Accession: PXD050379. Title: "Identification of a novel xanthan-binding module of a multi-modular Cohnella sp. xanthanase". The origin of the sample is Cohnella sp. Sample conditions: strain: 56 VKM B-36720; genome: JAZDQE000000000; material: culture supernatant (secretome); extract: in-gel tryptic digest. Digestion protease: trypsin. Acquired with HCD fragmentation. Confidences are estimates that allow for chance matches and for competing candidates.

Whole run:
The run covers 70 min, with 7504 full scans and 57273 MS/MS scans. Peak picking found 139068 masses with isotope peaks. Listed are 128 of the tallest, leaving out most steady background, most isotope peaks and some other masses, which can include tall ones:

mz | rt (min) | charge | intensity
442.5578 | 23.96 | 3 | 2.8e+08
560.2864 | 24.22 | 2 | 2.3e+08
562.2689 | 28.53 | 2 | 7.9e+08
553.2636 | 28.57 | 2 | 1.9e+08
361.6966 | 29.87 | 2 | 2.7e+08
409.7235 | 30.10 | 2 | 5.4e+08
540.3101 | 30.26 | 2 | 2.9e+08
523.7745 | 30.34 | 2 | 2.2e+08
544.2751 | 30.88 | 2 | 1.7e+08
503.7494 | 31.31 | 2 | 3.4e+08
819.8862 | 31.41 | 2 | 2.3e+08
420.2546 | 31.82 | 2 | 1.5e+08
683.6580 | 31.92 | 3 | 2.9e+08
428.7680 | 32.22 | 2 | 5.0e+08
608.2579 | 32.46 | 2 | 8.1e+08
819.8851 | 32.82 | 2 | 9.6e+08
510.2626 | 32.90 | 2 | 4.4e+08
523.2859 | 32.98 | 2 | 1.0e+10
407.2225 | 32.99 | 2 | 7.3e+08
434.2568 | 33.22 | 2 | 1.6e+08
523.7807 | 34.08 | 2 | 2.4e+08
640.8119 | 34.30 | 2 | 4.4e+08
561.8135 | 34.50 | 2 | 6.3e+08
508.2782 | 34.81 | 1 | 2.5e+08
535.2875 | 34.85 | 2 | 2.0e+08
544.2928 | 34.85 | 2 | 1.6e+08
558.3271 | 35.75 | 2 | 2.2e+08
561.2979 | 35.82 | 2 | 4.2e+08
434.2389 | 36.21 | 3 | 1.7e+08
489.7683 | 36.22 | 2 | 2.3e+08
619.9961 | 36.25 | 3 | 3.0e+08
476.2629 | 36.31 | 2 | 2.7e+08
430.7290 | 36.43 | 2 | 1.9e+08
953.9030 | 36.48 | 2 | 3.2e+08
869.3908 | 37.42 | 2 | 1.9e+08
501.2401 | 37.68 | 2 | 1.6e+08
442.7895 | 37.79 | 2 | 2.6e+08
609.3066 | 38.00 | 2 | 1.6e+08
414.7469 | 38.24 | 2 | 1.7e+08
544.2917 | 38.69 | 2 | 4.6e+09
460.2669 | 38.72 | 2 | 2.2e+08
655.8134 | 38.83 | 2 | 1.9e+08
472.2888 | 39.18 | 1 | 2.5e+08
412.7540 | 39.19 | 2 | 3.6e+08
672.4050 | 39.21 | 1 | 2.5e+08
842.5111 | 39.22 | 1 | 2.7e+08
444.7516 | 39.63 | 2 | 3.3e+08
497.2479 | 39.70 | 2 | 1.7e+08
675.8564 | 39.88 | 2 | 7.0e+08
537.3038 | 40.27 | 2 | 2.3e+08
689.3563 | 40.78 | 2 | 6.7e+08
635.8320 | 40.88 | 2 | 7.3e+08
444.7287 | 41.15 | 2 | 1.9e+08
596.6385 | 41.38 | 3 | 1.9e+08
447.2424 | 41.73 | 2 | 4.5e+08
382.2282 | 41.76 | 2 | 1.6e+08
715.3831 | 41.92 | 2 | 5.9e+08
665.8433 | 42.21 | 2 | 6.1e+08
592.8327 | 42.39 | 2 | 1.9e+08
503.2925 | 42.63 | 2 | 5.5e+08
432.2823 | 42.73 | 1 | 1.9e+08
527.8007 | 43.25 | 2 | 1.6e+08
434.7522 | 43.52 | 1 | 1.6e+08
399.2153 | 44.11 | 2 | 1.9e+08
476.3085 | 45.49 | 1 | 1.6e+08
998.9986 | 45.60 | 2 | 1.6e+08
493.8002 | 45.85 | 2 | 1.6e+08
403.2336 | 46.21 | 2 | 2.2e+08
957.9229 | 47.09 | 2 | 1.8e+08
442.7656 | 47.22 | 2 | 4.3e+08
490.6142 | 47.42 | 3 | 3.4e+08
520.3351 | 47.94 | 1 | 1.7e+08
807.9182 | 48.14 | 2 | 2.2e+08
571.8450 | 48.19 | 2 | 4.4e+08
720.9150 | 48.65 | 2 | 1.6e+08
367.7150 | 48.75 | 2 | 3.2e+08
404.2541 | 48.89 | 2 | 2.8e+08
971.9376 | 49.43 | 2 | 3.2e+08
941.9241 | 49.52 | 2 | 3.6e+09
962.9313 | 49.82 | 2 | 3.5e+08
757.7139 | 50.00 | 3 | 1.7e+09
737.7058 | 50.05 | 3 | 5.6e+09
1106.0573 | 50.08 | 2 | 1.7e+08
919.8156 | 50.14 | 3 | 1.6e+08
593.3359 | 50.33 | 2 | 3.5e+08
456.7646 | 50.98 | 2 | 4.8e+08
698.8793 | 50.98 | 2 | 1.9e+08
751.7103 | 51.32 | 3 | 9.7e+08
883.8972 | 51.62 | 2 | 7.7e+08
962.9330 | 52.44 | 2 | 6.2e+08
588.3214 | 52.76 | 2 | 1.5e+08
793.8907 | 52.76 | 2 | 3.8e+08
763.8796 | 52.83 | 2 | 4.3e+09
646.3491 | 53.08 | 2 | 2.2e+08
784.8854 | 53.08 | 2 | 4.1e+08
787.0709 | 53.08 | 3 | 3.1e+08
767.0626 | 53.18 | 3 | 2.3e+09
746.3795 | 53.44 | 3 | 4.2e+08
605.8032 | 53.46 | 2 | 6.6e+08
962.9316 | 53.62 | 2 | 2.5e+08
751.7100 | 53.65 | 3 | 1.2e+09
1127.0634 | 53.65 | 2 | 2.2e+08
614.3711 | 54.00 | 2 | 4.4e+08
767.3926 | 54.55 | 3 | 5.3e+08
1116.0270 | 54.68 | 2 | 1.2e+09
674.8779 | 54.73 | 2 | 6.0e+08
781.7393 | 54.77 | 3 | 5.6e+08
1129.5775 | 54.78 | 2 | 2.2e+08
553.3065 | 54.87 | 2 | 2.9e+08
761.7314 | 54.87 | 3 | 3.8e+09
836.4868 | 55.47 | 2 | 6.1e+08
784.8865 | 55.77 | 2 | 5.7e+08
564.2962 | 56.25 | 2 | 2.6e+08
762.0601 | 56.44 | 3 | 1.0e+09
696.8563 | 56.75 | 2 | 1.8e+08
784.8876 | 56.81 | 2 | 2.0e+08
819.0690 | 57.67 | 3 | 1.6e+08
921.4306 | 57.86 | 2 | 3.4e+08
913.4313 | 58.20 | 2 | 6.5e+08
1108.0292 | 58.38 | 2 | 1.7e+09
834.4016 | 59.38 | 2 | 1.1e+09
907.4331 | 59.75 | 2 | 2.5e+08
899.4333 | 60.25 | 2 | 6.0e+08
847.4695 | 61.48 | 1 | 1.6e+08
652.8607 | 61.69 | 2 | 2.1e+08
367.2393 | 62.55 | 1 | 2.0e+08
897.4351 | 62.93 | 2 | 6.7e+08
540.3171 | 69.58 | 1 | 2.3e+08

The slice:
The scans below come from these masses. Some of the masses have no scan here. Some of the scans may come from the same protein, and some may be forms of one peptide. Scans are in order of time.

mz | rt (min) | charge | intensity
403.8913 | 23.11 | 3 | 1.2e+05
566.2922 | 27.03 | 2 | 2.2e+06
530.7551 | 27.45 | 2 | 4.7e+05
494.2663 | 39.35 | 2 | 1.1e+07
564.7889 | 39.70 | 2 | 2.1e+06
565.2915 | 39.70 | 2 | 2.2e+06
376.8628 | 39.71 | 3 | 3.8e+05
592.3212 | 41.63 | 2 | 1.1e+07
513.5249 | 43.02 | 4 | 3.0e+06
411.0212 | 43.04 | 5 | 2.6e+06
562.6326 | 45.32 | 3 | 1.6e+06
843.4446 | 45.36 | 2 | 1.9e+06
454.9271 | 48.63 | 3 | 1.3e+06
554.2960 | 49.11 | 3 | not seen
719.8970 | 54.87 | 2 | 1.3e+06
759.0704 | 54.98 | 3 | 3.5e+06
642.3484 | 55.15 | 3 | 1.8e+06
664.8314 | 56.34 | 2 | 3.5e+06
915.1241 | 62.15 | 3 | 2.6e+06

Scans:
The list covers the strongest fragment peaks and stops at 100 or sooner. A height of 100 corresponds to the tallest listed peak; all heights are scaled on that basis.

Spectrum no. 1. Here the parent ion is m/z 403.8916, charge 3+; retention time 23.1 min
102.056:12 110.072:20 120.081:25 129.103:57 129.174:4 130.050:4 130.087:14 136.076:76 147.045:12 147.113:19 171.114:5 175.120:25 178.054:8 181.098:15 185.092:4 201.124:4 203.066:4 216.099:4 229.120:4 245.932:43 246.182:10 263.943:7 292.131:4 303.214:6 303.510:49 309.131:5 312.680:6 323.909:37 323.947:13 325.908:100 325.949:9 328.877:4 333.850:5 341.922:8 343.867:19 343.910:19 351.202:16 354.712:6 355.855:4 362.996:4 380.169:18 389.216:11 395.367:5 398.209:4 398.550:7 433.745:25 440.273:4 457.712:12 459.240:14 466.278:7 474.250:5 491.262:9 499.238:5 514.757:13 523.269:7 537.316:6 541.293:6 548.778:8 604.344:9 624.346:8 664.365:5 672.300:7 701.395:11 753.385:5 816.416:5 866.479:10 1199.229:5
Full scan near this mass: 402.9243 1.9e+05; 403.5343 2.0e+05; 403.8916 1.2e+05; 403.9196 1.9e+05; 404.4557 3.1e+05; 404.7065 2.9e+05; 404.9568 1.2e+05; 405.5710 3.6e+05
Ranking:
  KSQLESAYKR | 99%
Assignments: 102.056 -> Imm-E, 136.076 -> Imm-Y, 175.120 -> y(1), 303.214 -> y(2), 312.680 -> y(5) 2+, 398.209 -> precursor-NH3 3+, 433.745 -> y(7) 2+, 466.278 -> y(3), 537.316 -> y(4), 541.293 -> y(9) 2+, 624.346 -> y(5), 753.385 -> y(6), 866.479 -> y(7)

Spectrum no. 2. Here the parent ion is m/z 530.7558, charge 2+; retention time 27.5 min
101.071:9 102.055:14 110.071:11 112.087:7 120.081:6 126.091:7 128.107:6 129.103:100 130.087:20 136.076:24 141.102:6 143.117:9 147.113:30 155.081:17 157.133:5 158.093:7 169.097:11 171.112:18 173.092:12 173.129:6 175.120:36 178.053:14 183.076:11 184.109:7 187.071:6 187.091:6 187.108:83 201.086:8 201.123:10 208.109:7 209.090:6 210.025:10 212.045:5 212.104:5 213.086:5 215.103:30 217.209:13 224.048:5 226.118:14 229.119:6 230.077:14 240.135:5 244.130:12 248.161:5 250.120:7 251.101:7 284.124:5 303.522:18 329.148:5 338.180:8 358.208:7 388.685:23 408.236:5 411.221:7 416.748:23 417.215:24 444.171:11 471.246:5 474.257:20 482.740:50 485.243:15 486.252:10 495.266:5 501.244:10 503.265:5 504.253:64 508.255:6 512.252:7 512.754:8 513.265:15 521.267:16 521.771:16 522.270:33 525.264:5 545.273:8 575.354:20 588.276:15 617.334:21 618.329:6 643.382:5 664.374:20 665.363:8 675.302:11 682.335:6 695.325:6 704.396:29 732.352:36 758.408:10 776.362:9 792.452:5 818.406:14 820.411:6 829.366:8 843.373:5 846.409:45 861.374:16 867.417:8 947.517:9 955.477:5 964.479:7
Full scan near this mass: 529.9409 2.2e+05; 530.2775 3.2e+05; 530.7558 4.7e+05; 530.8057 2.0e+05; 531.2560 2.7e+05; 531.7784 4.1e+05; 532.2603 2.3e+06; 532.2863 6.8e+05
Ranking:
  DVNDLSGGQR | 99%
Assignments: 101.071 -> Imm-Q, 112.087 -> Imm-R-NH3, 158.093 -> y(1)-NH3, 175.120 -> y(1), 187.108 -> a(2), 215.103 -> b(2), 329.148 -> b(3), 417.215 -> y(4), 444.171 -> b(4), 504.253 -> y(5), 617.334 -> y(6), 732.352 -> y(7), 829.366 -> y(8)-NH3, 846.409 -> y(8)

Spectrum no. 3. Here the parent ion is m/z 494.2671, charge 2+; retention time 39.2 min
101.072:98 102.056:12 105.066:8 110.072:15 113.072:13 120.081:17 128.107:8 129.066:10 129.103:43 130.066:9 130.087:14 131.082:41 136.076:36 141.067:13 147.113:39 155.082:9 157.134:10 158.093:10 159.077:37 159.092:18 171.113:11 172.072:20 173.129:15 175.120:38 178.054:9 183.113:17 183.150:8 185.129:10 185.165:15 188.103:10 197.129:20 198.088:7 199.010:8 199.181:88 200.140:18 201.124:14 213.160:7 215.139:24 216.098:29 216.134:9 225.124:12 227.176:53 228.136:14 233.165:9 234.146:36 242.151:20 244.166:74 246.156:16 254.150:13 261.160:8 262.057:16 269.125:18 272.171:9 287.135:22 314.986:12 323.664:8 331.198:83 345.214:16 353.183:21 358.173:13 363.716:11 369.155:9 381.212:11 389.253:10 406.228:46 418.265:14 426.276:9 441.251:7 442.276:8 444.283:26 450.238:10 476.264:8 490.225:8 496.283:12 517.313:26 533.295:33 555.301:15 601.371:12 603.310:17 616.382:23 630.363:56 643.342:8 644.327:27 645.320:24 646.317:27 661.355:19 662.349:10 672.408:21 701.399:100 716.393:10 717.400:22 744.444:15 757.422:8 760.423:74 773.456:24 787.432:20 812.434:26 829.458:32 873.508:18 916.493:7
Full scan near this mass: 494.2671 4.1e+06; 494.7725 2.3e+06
Ranking:
  ASQAWLSPK | 99%
Assignments: 101.072 -> Imm-Q, 129.103 -> y(1)-H2O, 130.087 -> y(1)-NH3, 131.082 -> a(2), 141.067 -> b(2)-H2O, 147.113 -> y(1), 159.077 -> b(2), 159.092 -> Imm-W, 244.166 -> y(2), 269.125 -> b(3)-H2O, 287.135 -> b(3), 331.198 -> y(3), 358.173 -> b(4), 406.228 -> y(7)-H2O 2+, 426.276 -> y(4)-H2O, 444.283 -> y(4), 450.238 -> y(8)-NH3 2+, 630.363 -> y(5), 701.399 -> y(6), 812.434 -> y(7)-NH3, 829.458 -> y(7), 916.493 -> y(8)

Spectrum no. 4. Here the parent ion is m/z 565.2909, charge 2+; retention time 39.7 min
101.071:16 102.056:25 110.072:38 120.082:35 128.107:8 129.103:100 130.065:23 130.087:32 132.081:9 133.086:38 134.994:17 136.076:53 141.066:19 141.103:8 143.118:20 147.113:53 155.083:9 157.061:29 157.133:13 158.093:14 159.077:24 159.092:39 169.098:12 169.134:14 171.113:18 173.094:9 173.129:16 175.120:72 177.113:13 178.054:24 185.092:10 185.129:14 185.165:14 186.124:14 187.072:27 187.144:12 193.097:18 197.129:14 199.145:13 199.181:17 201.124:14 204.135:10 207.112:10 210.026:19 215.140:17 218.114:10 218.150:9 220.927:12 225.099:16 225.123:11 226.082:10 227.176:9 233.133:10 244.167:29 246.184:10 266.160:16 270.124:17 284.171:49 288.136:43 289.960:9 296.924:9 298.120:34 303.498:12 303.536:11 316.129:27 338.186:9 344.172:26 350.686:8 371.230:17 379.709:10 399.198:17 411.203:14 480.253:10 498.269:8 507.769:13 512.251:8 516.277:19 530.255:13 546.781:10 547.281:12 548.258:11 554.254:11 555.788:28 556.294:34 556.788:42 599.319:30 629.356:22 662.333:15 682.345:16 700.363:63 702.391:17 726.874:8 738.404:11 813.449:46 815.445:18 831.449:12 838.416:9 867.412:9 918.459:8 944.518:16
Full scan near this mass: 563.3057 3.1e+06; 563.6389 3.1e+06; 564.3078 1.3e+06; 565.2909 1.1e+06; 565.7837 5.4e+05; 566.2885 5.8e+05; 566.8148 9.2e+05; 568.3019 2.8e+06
Ranking:
  EWLTTVDHK isolated at M+1 | 99%
Assignments: 102.056 -> a(1), 110.072 -> Imm-H, 129.103 -> y(1)-H2O, 130.087 -> y(1)-NH3, 147.113 -> y(1), 159.092 -> Imm-W, 266.160 -> y(2)-H2O, 284.171 -> y(2), 288.136 -> a(2), 298.120 -> b(2)-H2O, 316.129 -> b(2), 350.686 -> y(6) 2+, 399.198 -> y(3), 411.203 -> b(3)-H2O, 480.253 -> y(4)-H2O, 498.269 -> y(4), 512.251 -> b(4)-H2O, 530.255 -> b(4), 555.788 -> precursor-H2O 2+, 556.294 -> precursor-H2O 2+ isotope, 599.319 -> y(5), 682.345 -> y(6)-H2O, 700.363 -> y(6), 813.449 -> y(7)

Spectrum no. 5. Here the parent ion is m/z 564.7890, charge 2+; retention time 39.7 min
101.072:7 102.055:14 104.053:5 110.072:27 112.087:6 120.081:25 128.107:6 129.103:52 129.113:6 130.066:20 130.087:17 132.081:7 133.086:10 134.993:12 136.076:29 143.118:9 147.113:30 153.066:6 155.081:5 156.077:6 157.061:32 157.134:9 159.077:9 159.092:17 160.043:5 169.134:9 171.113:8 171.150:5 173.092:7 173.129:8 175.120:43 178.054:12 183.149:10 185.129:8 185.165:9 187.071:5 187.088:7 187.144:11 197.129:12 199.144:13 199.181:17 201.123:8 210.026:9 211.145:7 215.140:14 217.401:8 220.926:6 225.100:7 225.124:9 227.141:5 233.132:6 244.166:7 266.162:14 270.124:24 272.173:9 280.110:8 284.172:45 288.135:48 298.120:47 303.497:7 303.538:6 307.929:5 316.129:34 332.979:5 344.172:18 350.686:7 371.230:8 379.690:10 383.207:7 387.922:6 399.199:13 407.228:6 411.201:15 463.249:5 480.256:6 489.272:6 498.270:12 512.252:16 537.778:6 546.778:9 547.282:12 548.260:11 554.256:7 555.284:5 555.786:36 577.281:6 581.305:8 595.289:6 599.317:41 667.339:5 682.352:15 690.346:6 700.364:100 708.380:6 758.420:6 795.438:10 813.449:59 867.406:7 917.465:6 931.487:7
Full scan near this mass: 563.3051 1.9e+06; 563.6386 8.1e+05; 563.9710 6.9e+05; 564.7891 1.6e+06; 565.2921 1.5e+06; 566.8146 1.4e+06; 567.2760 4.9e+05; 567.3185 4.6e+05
Ranking:
  EWLTTVDHK | 99%
Assignments: 102.055 -> a(1), 110.072 -> Imm-H, 129.103 -> y(1)-H2O, 130.087 -> y(1)-NH3, 147.113 -> y(1), 159.092 -> Imm-W, 173.129 -> int TV-CO, 187.144 -> int LT-CO, 197.129 -> int LT-H2O, 201.123 -> int TV, 215.140 -> int LT, 266.162 -> y(2)-H2O, 284.172 -> y(2), 288.135 -> a(2), 298.120 -> b(2)-H2O, 316.129 -> b(2), 350.686 -> y(6) 2+, 399.199 -> y(3), 407.228 -> y(7) 2+, 411.201 -> b(3)-H2O, 480.256 -> y(4)-H2O, 498.270 -> y(4), 512.252 -> b(4)-H2O, 555.786 -> precursor-H2O 2+, 581.305 -> y(5)-H2O, 599.317 -> y(5), 682.352 -> y(6)-H2O, 700.364 -> y(6), 795.438 -> y(7)-H2O, 813.449 -> y(7)

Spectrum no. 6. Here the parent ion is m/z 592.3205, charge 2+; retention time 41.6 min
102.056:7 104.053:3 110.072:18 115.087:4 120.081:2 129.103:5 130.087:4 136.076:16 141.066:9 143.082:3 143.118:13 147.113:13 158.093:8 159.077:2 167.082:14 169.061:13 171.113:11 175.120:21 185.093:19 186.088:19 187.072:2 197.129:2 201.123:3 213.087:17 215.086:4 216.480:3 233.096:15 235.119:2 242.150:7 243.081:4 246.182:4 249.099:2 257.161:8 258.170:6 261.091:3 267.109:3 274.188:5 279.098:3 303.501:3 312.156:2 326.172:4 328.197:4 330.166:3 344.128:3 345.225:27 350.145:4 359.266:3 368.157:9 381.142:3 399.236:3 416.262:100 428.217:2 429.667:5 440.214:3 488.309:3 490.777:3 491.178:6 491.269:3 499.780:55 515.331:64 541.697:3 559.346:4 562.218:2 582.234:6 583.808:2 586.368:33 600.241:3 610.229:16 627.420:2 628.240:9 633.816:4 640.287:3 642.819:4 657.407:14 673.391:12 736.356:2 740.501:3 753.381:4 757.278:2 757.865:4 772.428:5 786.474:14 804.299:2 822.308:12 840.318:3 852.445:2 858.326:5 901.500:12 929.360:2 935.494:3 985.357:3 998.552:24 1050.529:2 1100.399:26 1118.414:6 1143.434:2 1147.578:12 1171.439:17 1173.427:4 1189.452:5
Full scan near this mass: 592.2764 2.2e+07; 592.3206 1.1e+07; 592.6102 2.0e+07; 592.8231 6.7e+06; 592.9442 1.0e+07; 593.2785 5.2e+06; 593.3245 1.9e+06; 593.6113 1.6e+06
Ranking: unknown

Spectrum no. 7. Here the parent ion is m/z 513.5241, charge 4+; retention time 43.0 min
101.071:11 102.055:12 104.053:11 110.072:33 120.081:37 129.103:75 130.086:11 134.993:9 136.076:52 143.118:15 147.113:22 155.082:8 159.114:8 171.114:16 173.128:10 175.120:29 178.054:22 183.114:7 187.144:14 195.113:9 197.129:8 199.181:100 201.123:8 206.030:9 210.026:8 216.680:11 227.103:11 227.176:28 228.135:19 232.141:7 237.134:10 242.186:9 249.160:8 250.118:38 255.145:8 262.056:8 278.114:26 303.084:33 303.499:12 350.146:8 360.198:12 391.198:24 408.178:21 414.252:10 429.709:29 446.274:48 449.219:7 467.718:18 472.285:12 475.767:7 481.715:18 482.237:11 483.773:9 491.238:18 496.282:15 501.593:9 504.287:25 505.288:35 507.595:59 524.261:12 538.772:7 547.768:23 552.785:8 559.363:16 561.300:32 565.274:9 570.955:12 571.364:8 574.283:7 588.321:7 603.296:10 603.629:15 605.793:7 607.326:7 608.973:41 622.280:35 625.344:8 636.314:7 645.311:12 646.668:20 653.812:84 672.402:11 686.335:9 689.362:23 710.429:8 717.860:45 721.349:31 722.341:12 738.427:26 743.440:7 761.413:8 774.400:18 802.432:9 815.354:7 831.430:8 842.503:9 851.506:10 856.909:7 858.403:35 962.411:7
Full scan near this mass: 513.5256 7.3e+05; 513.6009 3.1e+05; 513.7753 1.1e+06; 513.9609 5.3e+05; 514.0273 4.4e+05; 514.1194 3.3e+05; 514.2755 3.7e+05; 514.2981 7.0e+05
Ranking:
  LLNYIKPDHVHVMMQGR | 99%
Assignments: 101.071 -> Imm-Q, 104.053 -> Imm-M, 110.072 -> Imm-H, 136.076 -> Imm-Y, 175.120 -> y(1), 199.181 -> a(2), 227.176 -> b(2), 232.141 -> y(2), 350.146 -> int PDH, 360.198 -> y(3), 391.198 -> int LNY, 429.709 -> y(7) 2+, 491.238 -> y(4), 504.287 -> b(4), 547.768 -> y(9) 2+, 570.955 -> y(14) 3+, 607.326 -> b(15) 3+, 608.973 -> y(15) 3+, 622.280 -> y(5), 646.668 -> y(16) 3+, 653.812 -> y(11) 2+, 717.860 -> y(12) 2+, 721.349 -> y(6), 774.400 -> y(13) 2+, 842.503 -> b(7), 858.403 -> y(7)
Further peaks fit a co-eluting peptide: RPGQVSLIQGELSR (3+, m/z 513.96): 561.300 -> y(5), 625.344 -> b(6), 689.362 -> y(6), 738.427 -> b(7), 851.506 -> b(8)

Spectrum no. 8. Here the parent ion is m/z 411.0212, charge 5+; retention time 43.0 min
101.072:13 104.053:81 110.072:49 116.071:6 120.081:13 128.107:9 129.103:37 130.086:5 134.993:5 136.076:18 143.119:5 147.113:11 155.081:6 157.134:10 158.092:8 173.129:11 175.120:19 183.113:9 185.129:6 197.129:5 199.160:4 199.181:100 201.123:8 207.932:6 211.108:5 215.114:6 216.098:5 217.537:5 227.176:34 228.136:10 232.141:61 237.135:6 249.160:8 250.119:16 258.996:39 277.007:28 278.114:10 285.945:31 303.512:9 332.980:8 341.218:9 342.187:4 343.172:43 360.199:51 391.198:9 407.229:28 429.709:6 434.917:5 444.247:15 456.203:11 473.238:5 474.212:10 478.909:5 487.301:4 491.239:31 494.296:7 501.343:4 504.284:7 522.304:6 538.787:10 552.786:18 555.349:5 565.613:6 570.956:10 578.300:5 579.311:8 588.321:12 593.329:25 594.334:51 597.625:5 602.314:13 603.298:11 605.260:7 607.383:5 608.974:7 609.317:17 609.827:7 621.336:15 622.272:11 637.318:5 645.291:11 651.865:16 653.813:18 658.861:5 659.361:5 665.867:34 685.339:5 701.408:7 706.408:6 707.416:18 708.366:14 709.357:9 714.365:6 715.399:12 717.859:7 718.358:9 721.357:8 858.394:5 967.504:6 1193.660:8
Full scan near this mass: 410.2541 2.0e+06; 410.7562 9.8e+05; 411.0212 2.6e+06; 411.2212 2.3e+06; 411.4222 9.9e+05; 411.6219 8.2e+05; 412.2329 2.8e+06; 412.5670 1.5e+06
The same neutral mass as scan 7, in a different charge state and at about the same time. Shared peaks include scan 7's y(4), y(5), y(6), y(7) 2+, y(11) 2+, y(12) 2+, y(14) 3+ and y(15) 3+.
Ranking:
  LLNYIKPDHVHVMMQGR | 99%
Assignments: 101.072 -> Imm-Q, 104.053 -> Imm-M, 110.072 -> Imm-H, 136.076 -> Imm-Y, 158.092 -> y(1)-NH3, 175.120 -> y(1), 199.181 -> a(2), 215.114 -> y(2)-NH3, 227.176 -> b(2), 228.136 -> int LN, 232.141 -> y(2), 237.135 -> int HV, 250.119 -> int NY-CO, 278.114 -> int NY, 341.218 -> b(3), 342.187 -> y(3)-H2O, 343.172 -> y(3)-NH3, 360.199 -> y(3), 391.198 -> int LNY, 429.709 -> y(7) 2+, 444.247 -> b(11) 3+, 474.212 -> y(4)-NH3, 478.909 -> y(12) 3+, 491.239 -> y(4), 504.284 -> b(4), 570.956 -> y(14) 3+, 605.260 -> y(5)-NH3, 608.974 -> y(15) 3+, 622.272 -> y(5), 645.291 -> y(11)-NH3 2+, 653.813 -> y(11) 2+, 665.867 -> b(11) 2+, 685.339 -> int PDHVHV, 715.399 -> b(12) 2+, 717.859 -> y(12) 2+, 718.358 -> y(12) 2+ isotope, 721.357 -> y(6), 1193.660 -> b(10)

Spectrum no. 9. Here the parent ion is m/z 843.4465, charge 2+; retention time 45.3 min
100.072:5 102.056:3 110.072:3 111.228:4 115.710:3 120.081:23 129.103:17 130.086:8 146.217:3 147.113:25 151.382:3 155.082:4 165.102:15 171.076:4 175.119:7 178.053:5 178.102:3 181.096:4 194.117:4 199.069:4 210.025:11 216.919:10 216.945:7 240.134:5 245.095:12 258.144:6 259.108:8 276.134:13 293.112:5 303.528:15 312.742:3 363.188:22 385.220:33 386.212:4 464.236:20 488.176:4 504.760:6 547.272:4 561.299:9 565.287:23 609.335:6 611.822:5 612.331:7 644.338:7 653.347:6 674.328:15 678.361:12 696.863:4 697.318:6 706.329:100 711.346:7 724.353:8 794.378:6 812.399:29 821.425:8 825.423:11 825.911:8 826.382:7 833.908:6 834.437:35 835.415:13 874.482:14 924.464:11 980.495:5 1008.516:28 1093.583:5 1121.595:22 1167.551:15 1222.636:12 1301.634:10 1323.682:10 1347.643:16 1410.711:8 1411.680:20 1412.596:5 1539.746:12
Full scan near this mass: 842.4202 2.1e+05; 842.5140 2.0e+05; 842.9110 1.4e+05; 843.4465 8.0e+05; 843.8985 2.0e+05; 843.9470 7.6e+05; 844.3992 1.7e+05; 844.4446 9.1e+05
Ranking:
  RLDYYTPVLTTSEK | 99%
Assignments: 102.056 -> Imm-E, 129.103 -> y(1)-H2O, 130.086 -> y(1)-NH3, 147.113 -> y(1), 258.144 -> y(2)-H2O, 363.188 -> y(3), 385.220 -> b(3), 464.236 -> y(4), 504.760 -> b(8) 2+, 547.272 -> y(5)-H2O, 561.299 -> b(9) 2+, 565.287 -> y(5), 611.822 -> b(10) 2+, 653.347 -> b(11)-H2O 2+, 678.361 -> y(6), 696.863 -> b(12)-H2O 2+, 711.346 -> b(5), 794.378 -> b(6)-H2O, 812.399 -> b(6), 834.437 -> precursor-H2O 2+, 874.482 -> y(8), 1008.516 -> b(8), 1121.595 -> b(9), 1222.636 -> b(10), 1323.682 -> b(11), 1410.711 -> b(12), 1539.746 -> b(13)

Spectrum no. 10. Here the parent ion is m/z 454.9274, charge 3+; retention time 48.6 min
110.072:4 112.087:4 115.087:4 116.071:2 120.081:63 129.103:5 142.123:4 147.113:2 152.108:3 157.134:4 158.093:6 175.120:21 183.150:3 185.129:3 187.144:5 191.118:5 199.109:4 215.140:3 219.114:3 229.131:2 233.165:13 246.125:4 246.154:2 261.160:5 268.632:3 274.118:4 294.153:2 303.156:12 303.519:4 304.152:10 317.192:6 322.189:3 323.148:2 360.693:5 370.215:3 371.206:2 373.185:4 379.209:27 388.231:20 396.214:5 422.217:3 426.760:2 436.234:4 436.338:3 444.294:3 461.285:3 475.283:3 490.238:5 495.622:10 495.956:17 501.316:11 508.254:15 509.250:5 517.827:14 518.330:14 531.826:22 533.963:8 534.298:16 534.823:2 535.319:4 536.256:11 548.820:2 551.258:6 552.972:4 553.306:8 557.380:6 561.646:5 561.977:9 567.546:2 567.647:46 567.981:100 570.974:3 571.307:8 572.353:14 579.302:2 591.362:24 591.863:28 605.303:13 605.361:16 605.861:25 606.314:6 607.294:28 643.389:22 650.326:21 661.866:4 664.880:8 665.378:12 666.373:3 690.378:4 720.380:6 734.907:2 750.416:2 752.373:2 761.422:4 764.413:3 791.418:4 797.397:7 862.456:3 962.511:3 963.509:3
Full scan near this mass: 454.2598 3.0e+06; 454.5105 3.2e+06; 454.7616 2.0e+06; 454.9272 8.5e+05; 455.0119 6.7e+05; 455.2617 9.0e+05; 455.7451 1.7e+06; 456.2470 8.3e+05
Ranking:
  HNAVNALAAVAVGR | 99%
Assignments: 110.072 -> Imm-H, 112.087 -> Imm-R-NH3, 158.093 -> y(1)-NH3, 175.120 -> y(1), 268.632 -> b(5) 2+, 304.152 -> b(6) 2+, 323.148 -> b(3), 360.693 -> b(7) 2+, 396.214 -> b(8) 2+, 422.217 -> b(4), 501.316 -> y(5), 536.256 -> b(5), 572.353 -> y(6), 579.302 -> a(6), 607.294 -> b(6), 643.389 -> y(7), 720.380 -> b(7), 791.418 -> b(8), 862.456 -> b(9)
Further peaks fit a co-eluting peptide: LTDRPIRPLFPEGFR (4+, m/z 454.26): 215.140 -> b(2), 322.189 -> y(2), 379.209 -> y(3), 508.254 -> y(4), 605.303 -> y(5), 752.373 -> y(6), 962.511 -> y(8)

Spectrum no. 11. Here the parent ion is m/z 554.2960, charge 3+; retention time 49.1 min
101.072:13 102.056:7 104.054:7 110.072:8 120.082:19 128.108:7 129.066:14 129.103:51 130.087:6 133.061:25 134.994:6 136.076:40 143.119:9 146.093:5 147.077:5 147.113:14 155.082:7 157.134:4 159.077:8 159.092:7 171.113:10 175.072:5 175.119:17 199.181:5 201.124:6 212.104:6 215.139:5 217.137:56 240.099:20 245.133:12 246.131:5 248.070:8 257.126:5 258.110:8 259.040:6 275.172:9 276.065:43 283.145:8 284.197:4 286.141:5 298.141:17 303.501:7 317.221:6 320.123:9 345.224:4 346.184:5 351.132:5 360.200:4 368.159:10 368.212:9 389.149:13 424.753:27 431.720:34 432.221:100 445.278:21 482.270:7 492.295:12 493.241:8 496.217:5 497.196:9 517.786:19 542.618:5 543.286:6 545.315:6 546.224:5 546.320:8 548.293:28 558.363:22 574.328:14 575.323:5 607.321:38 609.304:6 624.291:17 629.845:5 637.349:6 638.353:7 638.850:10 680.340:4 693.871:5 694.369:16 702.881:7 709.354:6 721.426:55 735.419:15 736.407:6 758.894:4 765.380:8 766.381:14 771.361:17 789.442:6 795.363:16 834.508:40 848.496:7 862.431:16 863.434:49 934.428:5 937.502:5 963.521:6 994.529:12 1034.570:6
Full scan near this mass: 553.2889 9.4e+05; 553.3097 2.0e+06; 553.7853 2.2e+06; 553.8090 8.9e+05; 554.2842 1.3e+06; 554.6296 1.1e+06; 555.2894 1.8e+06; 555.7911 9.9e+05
Ranking:
  QQQEIADLKDFVAR | 99%
Assignments: 101.072 -> a(1), 102.056 -> Imm-E, 120.082 -> Imm-F, 175.119 -> y(1), 240.099 -> b(2)-NH3, 257.126 -> b(2), 345.224 -> y(3), 368.159 -> b(3)-NH3, 368.212 -> y(6) 2+, 424.753 -> y(7) 2+, 482.270 -> y(8) 2+, 492.295 -> y(4), 496.217 -> b(4)-H2O, 497.196 -> b(4)-NH3, 517.786 -> y(9) 2+, 548.293 -> precursor-H2O 3+, 574.328 -> y(10) 2+, 607.321 -> y(5), 609.304 -> b(5)-H2O, 629.845 -> y(11)-H2O 2+, 638.850 -> y(11) 2+, 680.340 -> b(6)-H2O, 693.871 -> y(12)-H2O 2+, 694.369 -> y(12)-NH3 2+, 702.881 -> y(12) 2+, 735.419 -> y(6), 795.363 -> b(7)-H2O, 848.496 -> y(7), 963.521 -> y(8), 1034.570 -> y(9)
Further peaks fit a co-eluting peptide: SSYFMFNGR (2+, m/z 554.75): 175.072 -> b(2), 346.184 -> y(3), 624.291 -> y(5), 771.361 -> y(6), 934.428 -> y(7)

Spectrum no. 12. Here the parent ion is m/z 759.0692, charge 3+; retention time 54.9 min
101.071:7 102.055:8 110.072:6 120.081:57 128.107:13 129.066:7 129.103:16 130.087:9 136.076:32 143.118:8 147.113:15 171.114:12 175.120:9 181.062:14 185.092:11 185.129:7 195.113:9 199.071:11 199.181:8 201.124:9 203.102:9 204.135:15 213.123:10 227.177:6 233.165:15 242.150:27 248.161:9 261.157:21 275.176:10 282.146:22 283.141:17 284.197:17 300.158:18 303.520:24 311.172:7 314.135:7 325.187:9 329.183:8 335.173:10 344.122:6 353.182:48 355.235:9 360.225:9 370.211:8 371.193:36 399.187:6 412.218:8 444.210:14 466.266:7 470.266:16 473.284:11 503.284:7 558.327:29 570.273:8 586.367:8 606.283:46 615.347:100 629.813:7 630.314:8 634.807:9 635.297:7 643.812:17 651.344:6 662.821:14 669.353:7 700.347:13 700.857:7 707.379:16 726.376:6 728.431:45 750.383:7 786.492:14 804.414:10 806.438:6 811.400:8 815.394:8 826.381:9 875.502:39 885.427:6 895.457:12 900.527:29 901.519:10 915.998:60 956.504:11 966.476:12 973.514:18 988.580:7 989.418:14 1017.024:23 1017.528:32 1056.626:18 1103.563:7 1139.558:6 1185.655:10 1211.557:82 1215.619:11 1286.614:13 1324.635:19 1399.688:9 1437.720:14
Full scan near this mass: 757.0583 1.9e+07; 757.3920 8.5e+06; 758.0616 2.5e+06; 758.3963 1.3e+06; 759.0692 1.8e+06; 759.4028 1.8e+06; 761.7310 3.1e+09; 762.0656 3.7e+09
Ranking: no peptide assigned

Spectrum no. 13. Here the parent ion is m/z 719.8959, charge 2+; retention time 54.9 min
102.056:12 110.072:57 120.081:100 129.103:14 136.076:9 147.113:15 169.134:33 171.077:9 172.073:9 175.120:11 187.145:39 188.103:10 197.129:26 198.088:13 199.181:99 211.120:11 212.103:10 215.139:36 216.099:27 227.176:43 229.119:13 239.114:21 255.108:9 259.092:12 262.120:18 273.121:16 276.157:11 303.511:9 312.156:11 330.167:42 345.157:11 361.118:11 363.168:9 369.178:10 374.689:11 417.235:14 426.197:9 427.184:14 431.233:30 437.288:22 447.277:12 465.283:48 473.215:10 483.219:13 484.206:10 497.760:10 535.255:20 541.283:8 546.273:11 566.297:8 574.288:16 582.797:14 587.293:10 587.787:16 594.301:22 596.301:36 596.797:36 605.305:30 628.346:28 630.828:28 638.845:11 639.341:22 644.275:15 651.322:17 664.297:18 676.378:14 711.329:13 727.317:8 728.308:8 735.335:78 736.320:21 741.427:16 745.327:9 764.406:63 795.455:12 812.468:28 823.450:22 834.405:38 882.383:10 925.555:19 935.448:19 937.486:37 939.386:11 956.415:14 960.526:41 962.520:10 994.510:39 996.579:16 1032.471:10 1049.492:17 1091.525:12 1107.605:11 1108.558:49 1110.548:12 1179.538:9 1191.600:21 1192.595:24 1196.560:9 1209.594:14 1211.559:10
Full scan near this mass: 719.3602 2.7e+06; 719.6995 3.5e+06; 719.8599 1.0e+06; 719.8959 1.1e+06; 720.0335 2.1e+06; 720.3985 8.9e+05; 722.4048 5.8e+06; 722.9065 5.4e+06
Ranking:
  EELAALALPADAVR | 50%
Assignments: 102.056 -> a(1), 175.120 -> y(1), 259.092 -> b(2), 628.346 -> y(6), 741.427 -> y(7), 812.468 -> y(8), 925.555 -> y(9), 996.579 -> y(10)

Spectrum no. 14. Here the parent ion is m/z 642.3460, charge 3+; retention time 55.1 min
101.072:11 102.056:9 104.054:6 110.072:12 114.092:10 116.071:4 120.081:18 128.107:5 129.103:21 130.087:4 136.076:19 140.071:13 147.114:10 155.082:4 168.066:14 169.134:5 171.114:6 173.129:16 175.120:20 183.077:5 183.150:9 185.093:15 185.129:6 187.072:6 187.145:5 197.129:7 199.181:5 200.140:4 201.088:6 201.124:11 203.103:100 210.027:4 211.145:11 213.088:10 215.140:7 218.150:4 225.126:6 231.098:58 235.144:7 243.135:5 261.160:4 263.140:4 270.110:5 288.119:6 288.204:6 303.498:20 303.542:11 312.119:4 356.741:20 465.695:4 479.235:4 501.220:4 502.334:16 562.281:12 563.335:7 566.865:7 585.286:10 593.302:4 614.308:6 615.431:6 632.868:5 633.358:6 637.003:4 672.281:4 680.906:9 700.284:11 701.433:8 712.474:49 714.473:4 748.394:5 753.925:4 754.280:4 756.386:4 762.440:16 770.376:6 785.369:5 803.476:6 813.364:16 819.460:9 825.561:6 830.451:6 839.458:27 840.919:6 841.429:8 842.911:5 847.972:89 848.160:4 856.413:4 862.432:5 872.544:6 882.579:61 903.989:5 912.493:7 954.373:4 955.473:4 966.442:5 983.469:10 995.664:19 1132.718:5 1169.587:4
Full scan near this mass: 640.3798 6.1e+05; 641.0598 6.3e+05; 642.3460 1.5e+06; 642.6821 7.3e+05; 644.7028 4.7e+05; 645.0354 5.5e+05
Ranking: unassigned

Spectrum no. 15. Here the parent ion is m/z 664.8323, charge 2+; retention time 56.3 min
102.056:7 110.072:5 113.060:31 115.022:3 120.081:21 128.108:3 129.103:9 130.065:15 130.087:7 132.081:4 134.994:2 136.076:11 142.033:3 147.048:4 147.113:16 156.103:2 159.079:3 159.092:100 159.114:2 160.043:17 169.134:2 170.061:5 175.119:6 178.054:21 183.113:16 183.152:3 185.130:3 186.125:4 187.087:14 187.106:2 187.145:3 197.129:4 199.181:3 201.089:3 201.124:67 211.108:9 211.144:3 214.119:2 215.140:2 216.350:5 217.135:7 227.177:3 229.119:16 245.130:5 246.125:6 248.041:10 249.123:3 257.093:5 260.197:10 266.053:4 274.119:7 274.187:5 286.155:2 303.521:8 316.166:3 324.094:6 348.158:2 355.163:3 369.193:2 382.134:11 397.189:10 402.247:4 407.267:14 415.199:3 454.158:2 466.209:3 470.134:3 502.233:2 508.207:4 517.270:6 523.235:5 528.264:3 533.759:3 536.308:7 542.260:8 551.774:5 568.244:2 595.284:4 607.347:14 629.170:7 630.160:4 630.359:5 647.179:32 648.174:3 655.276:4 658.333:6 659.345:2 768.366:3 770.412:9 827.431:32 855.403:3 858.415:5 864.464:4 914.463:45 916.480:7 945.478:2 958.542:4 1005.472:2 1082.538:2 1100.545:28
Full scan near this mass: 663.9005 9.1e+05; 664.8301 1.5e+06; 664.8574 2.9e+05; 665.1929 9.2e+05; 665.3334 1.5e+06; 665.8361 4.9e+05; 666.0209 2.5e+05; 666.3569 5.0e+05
Ranking:
  EVWSGYAEFLK | 99%
Assignments: 102.056 -> a(1), 120.081 -> Imm-F, 129.103 -> y(1)-H2O, 130.087 -> y(1)-NH3, 136.076 -> Imm-Y, 147.113 -> y(1), 159.092 -> Imm-W, 201.089 -> int AE, 201.124 -> a(2), 211.108 -> b(2)-H2O, 229.119 -> b(2), 246.125 -> int WS-CO, 260.197 -> y(2), 274.119 -> int WS, 286.155 -> int VW, 348.158 -> int AEF, 397.189 -> b(3)-H2O, 407.267 -> y(3), 415.199 -> b(3), 502.233 -> b(4), 536.308 -> y(4), 542.260 -> y(9)-NH3 2+, 607.347 -> y(5), 770.412 -> y(6), 827.431 -> y(7), 914.463 -> y(8), 1082.538 -> y(9)-H2O, 1100.545 -> y(9)

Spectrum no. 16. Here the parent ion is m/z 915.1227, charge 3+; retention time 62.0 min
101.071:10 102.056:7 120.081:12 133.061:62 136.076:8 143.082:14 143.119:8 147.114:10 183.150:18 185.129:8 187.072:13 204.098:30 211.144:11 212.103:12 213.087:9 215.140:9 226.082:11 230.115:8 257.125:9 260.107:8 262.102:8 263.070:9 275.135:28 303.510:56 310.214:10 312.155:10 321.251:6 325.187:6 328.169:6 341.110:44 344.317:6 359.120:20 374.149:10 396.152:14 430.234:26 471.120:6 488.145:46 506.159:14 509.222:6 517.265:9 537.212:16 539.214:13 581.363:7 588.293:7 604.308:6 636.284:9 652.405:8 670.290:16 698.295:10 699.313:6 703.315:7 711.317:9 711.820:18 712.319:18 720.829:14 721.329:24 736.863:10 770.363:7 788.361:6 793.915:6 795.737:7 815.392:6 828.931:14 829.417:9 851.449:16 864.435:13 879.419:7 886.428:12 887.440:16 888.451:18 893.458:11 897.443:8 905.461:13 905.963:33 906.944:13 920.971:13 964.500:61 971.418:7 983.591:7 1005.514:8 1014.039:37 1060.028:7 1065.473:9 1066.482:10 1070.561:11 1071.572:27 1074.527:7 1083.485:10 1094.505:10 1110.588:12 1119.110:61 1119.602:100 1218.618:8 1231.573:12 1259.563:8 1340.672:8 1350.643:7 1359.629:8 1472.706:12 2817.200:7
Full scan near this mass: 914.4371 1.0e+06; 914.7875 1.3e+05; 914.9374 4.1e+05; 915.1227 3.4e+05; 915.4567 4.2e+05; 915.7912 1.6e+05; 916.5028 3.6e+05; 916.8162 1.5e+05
Ranking:
  ENDM[Oxidation]PIVSLAAIIQHNTSGFASPADK isolated at M+1 | 99%
Assignments: 101.071 -> Imm-Q, 102.056 -> a(1), 120.081 -> Imm-F, 147.114 -> y(1), 226.082 -> b(2)-H2O, 310.214 -> int PIV, 341.110 -> b(3)-H2O, 359.120 -> b(3), 430.234 -> y(4), 488.145 -> b(4)-H2O, 506.159 -> b(4), 517.265 -> y(5), 539.214 -> b(5)-CH4SO, 581.363 -> int PIVSLA, 588.293 -> y(6), 736.863 -> y(14) 2+, 828.931 -> y(16) 2+, 864.435 -> y(17) 2+, 879.419 -> y(9), 893.458 -> precursor-CH4SO 3+, 920.971 -> y(18) 2+, 964.500 -> y(19) 2+, 1005.514 -> y(20)-NH3 2+, 1014.039 -> y(20) 2+, 1070.561 -> y(21) 2+, 1094.505 -> y(11), 1110.588 -> y(22)-NH3 2+, 1119.110 -> y(22) 2+, 1231.573 -> y(12), 1359.629 -> y(13), 1472.706 -> y(14)

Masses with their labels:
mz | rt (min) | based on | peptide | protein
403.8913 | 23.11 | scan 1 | KSQLESAYKR | ABC-F family ATP-binding cassette domain-containing protein (A0ABT6TBQ9)
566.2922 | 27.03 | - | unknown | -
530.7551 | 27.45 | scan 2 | DVNDLSGGQR | ABC-F family ATP-binding cassette domain-containing protein (A0ABT6TBQ9)
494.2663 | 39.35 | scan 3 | ASQAWLSPK | ABC transporter substrate-binding protein (A0ABT6THI5)
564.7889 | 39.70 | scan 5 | EWLTTVDHK | Cbb3-type cytochrome c oxidase subunit I (A0ABT6TW39)
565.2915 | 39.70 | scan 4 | EWLTTVDHK isolated at M+1 | Cbb3-type cytochrome c oxidase subunit I (A0ABT6TW39)
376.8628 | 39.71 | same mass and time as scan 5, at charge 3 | EWLTTVDHK | Cbb3-type cytochrome c oxidase subunit I (A0ABT6TW39)
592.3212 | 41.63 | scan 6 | unknown | -
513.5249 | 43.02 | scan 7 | LLNYIKPDHVHVMMQGR | sufC
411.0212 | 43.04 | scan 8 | LLNYIKPDHVHVMMQGR | sufC
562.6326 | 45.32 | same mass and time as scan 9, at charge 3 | RLDYYTPVLTTSEK | ABC transporter substrate-binding protein (A0ABT6THI5)
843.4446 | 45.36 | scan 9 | RLDYYTPVLTTSEK | ABC transporter substrate-binding protein (A0ABT6THI5)
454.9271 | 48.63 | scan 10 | HNAVNALAAVAVGR | a variant or close relative of murF
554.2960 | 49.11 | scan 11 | QQQEIADLKDFVAR | ABC-F family ATP-binding cassette domain-containing protein (A0ABT6TBQ9)
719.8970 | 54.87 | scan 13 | EELAALALPADAVR (uncertain) | murF, if the peptide is right
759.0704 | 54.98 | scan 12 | unknown | -
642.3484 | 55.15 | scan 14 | unknown | -
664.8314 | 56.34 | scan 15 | EVWSGYAEFLK | ABC transporter substrate-binding protein (A0ABT6THI5)
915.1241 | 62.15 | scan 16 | ENDM[Oxidation]PIVSLAAIIQHNTSGFASPADK isolated at M+1 | ABC transporter substrate-binding protein (A0ABT6THI5)

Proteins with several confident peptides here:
- Scans 1, 2 and 11: 3 peptides of ABC-F family ATP-binding cassette domain-containing protein (KB449_04810, A0ABT6TBQ9, Cohnella hashimotonis). These scans cover residues 159-168 and 255-278 of its 518 residues.
- Scans 3, 9, 15 and 16: 4 peptides of ABC transporter substrate-binding protein (KB449_15120, A0ABT6THI5, Cohnella hashimotonis). These scans cover residues 130-155, 244-257, 305-313 and 327-337 of its 360 residues.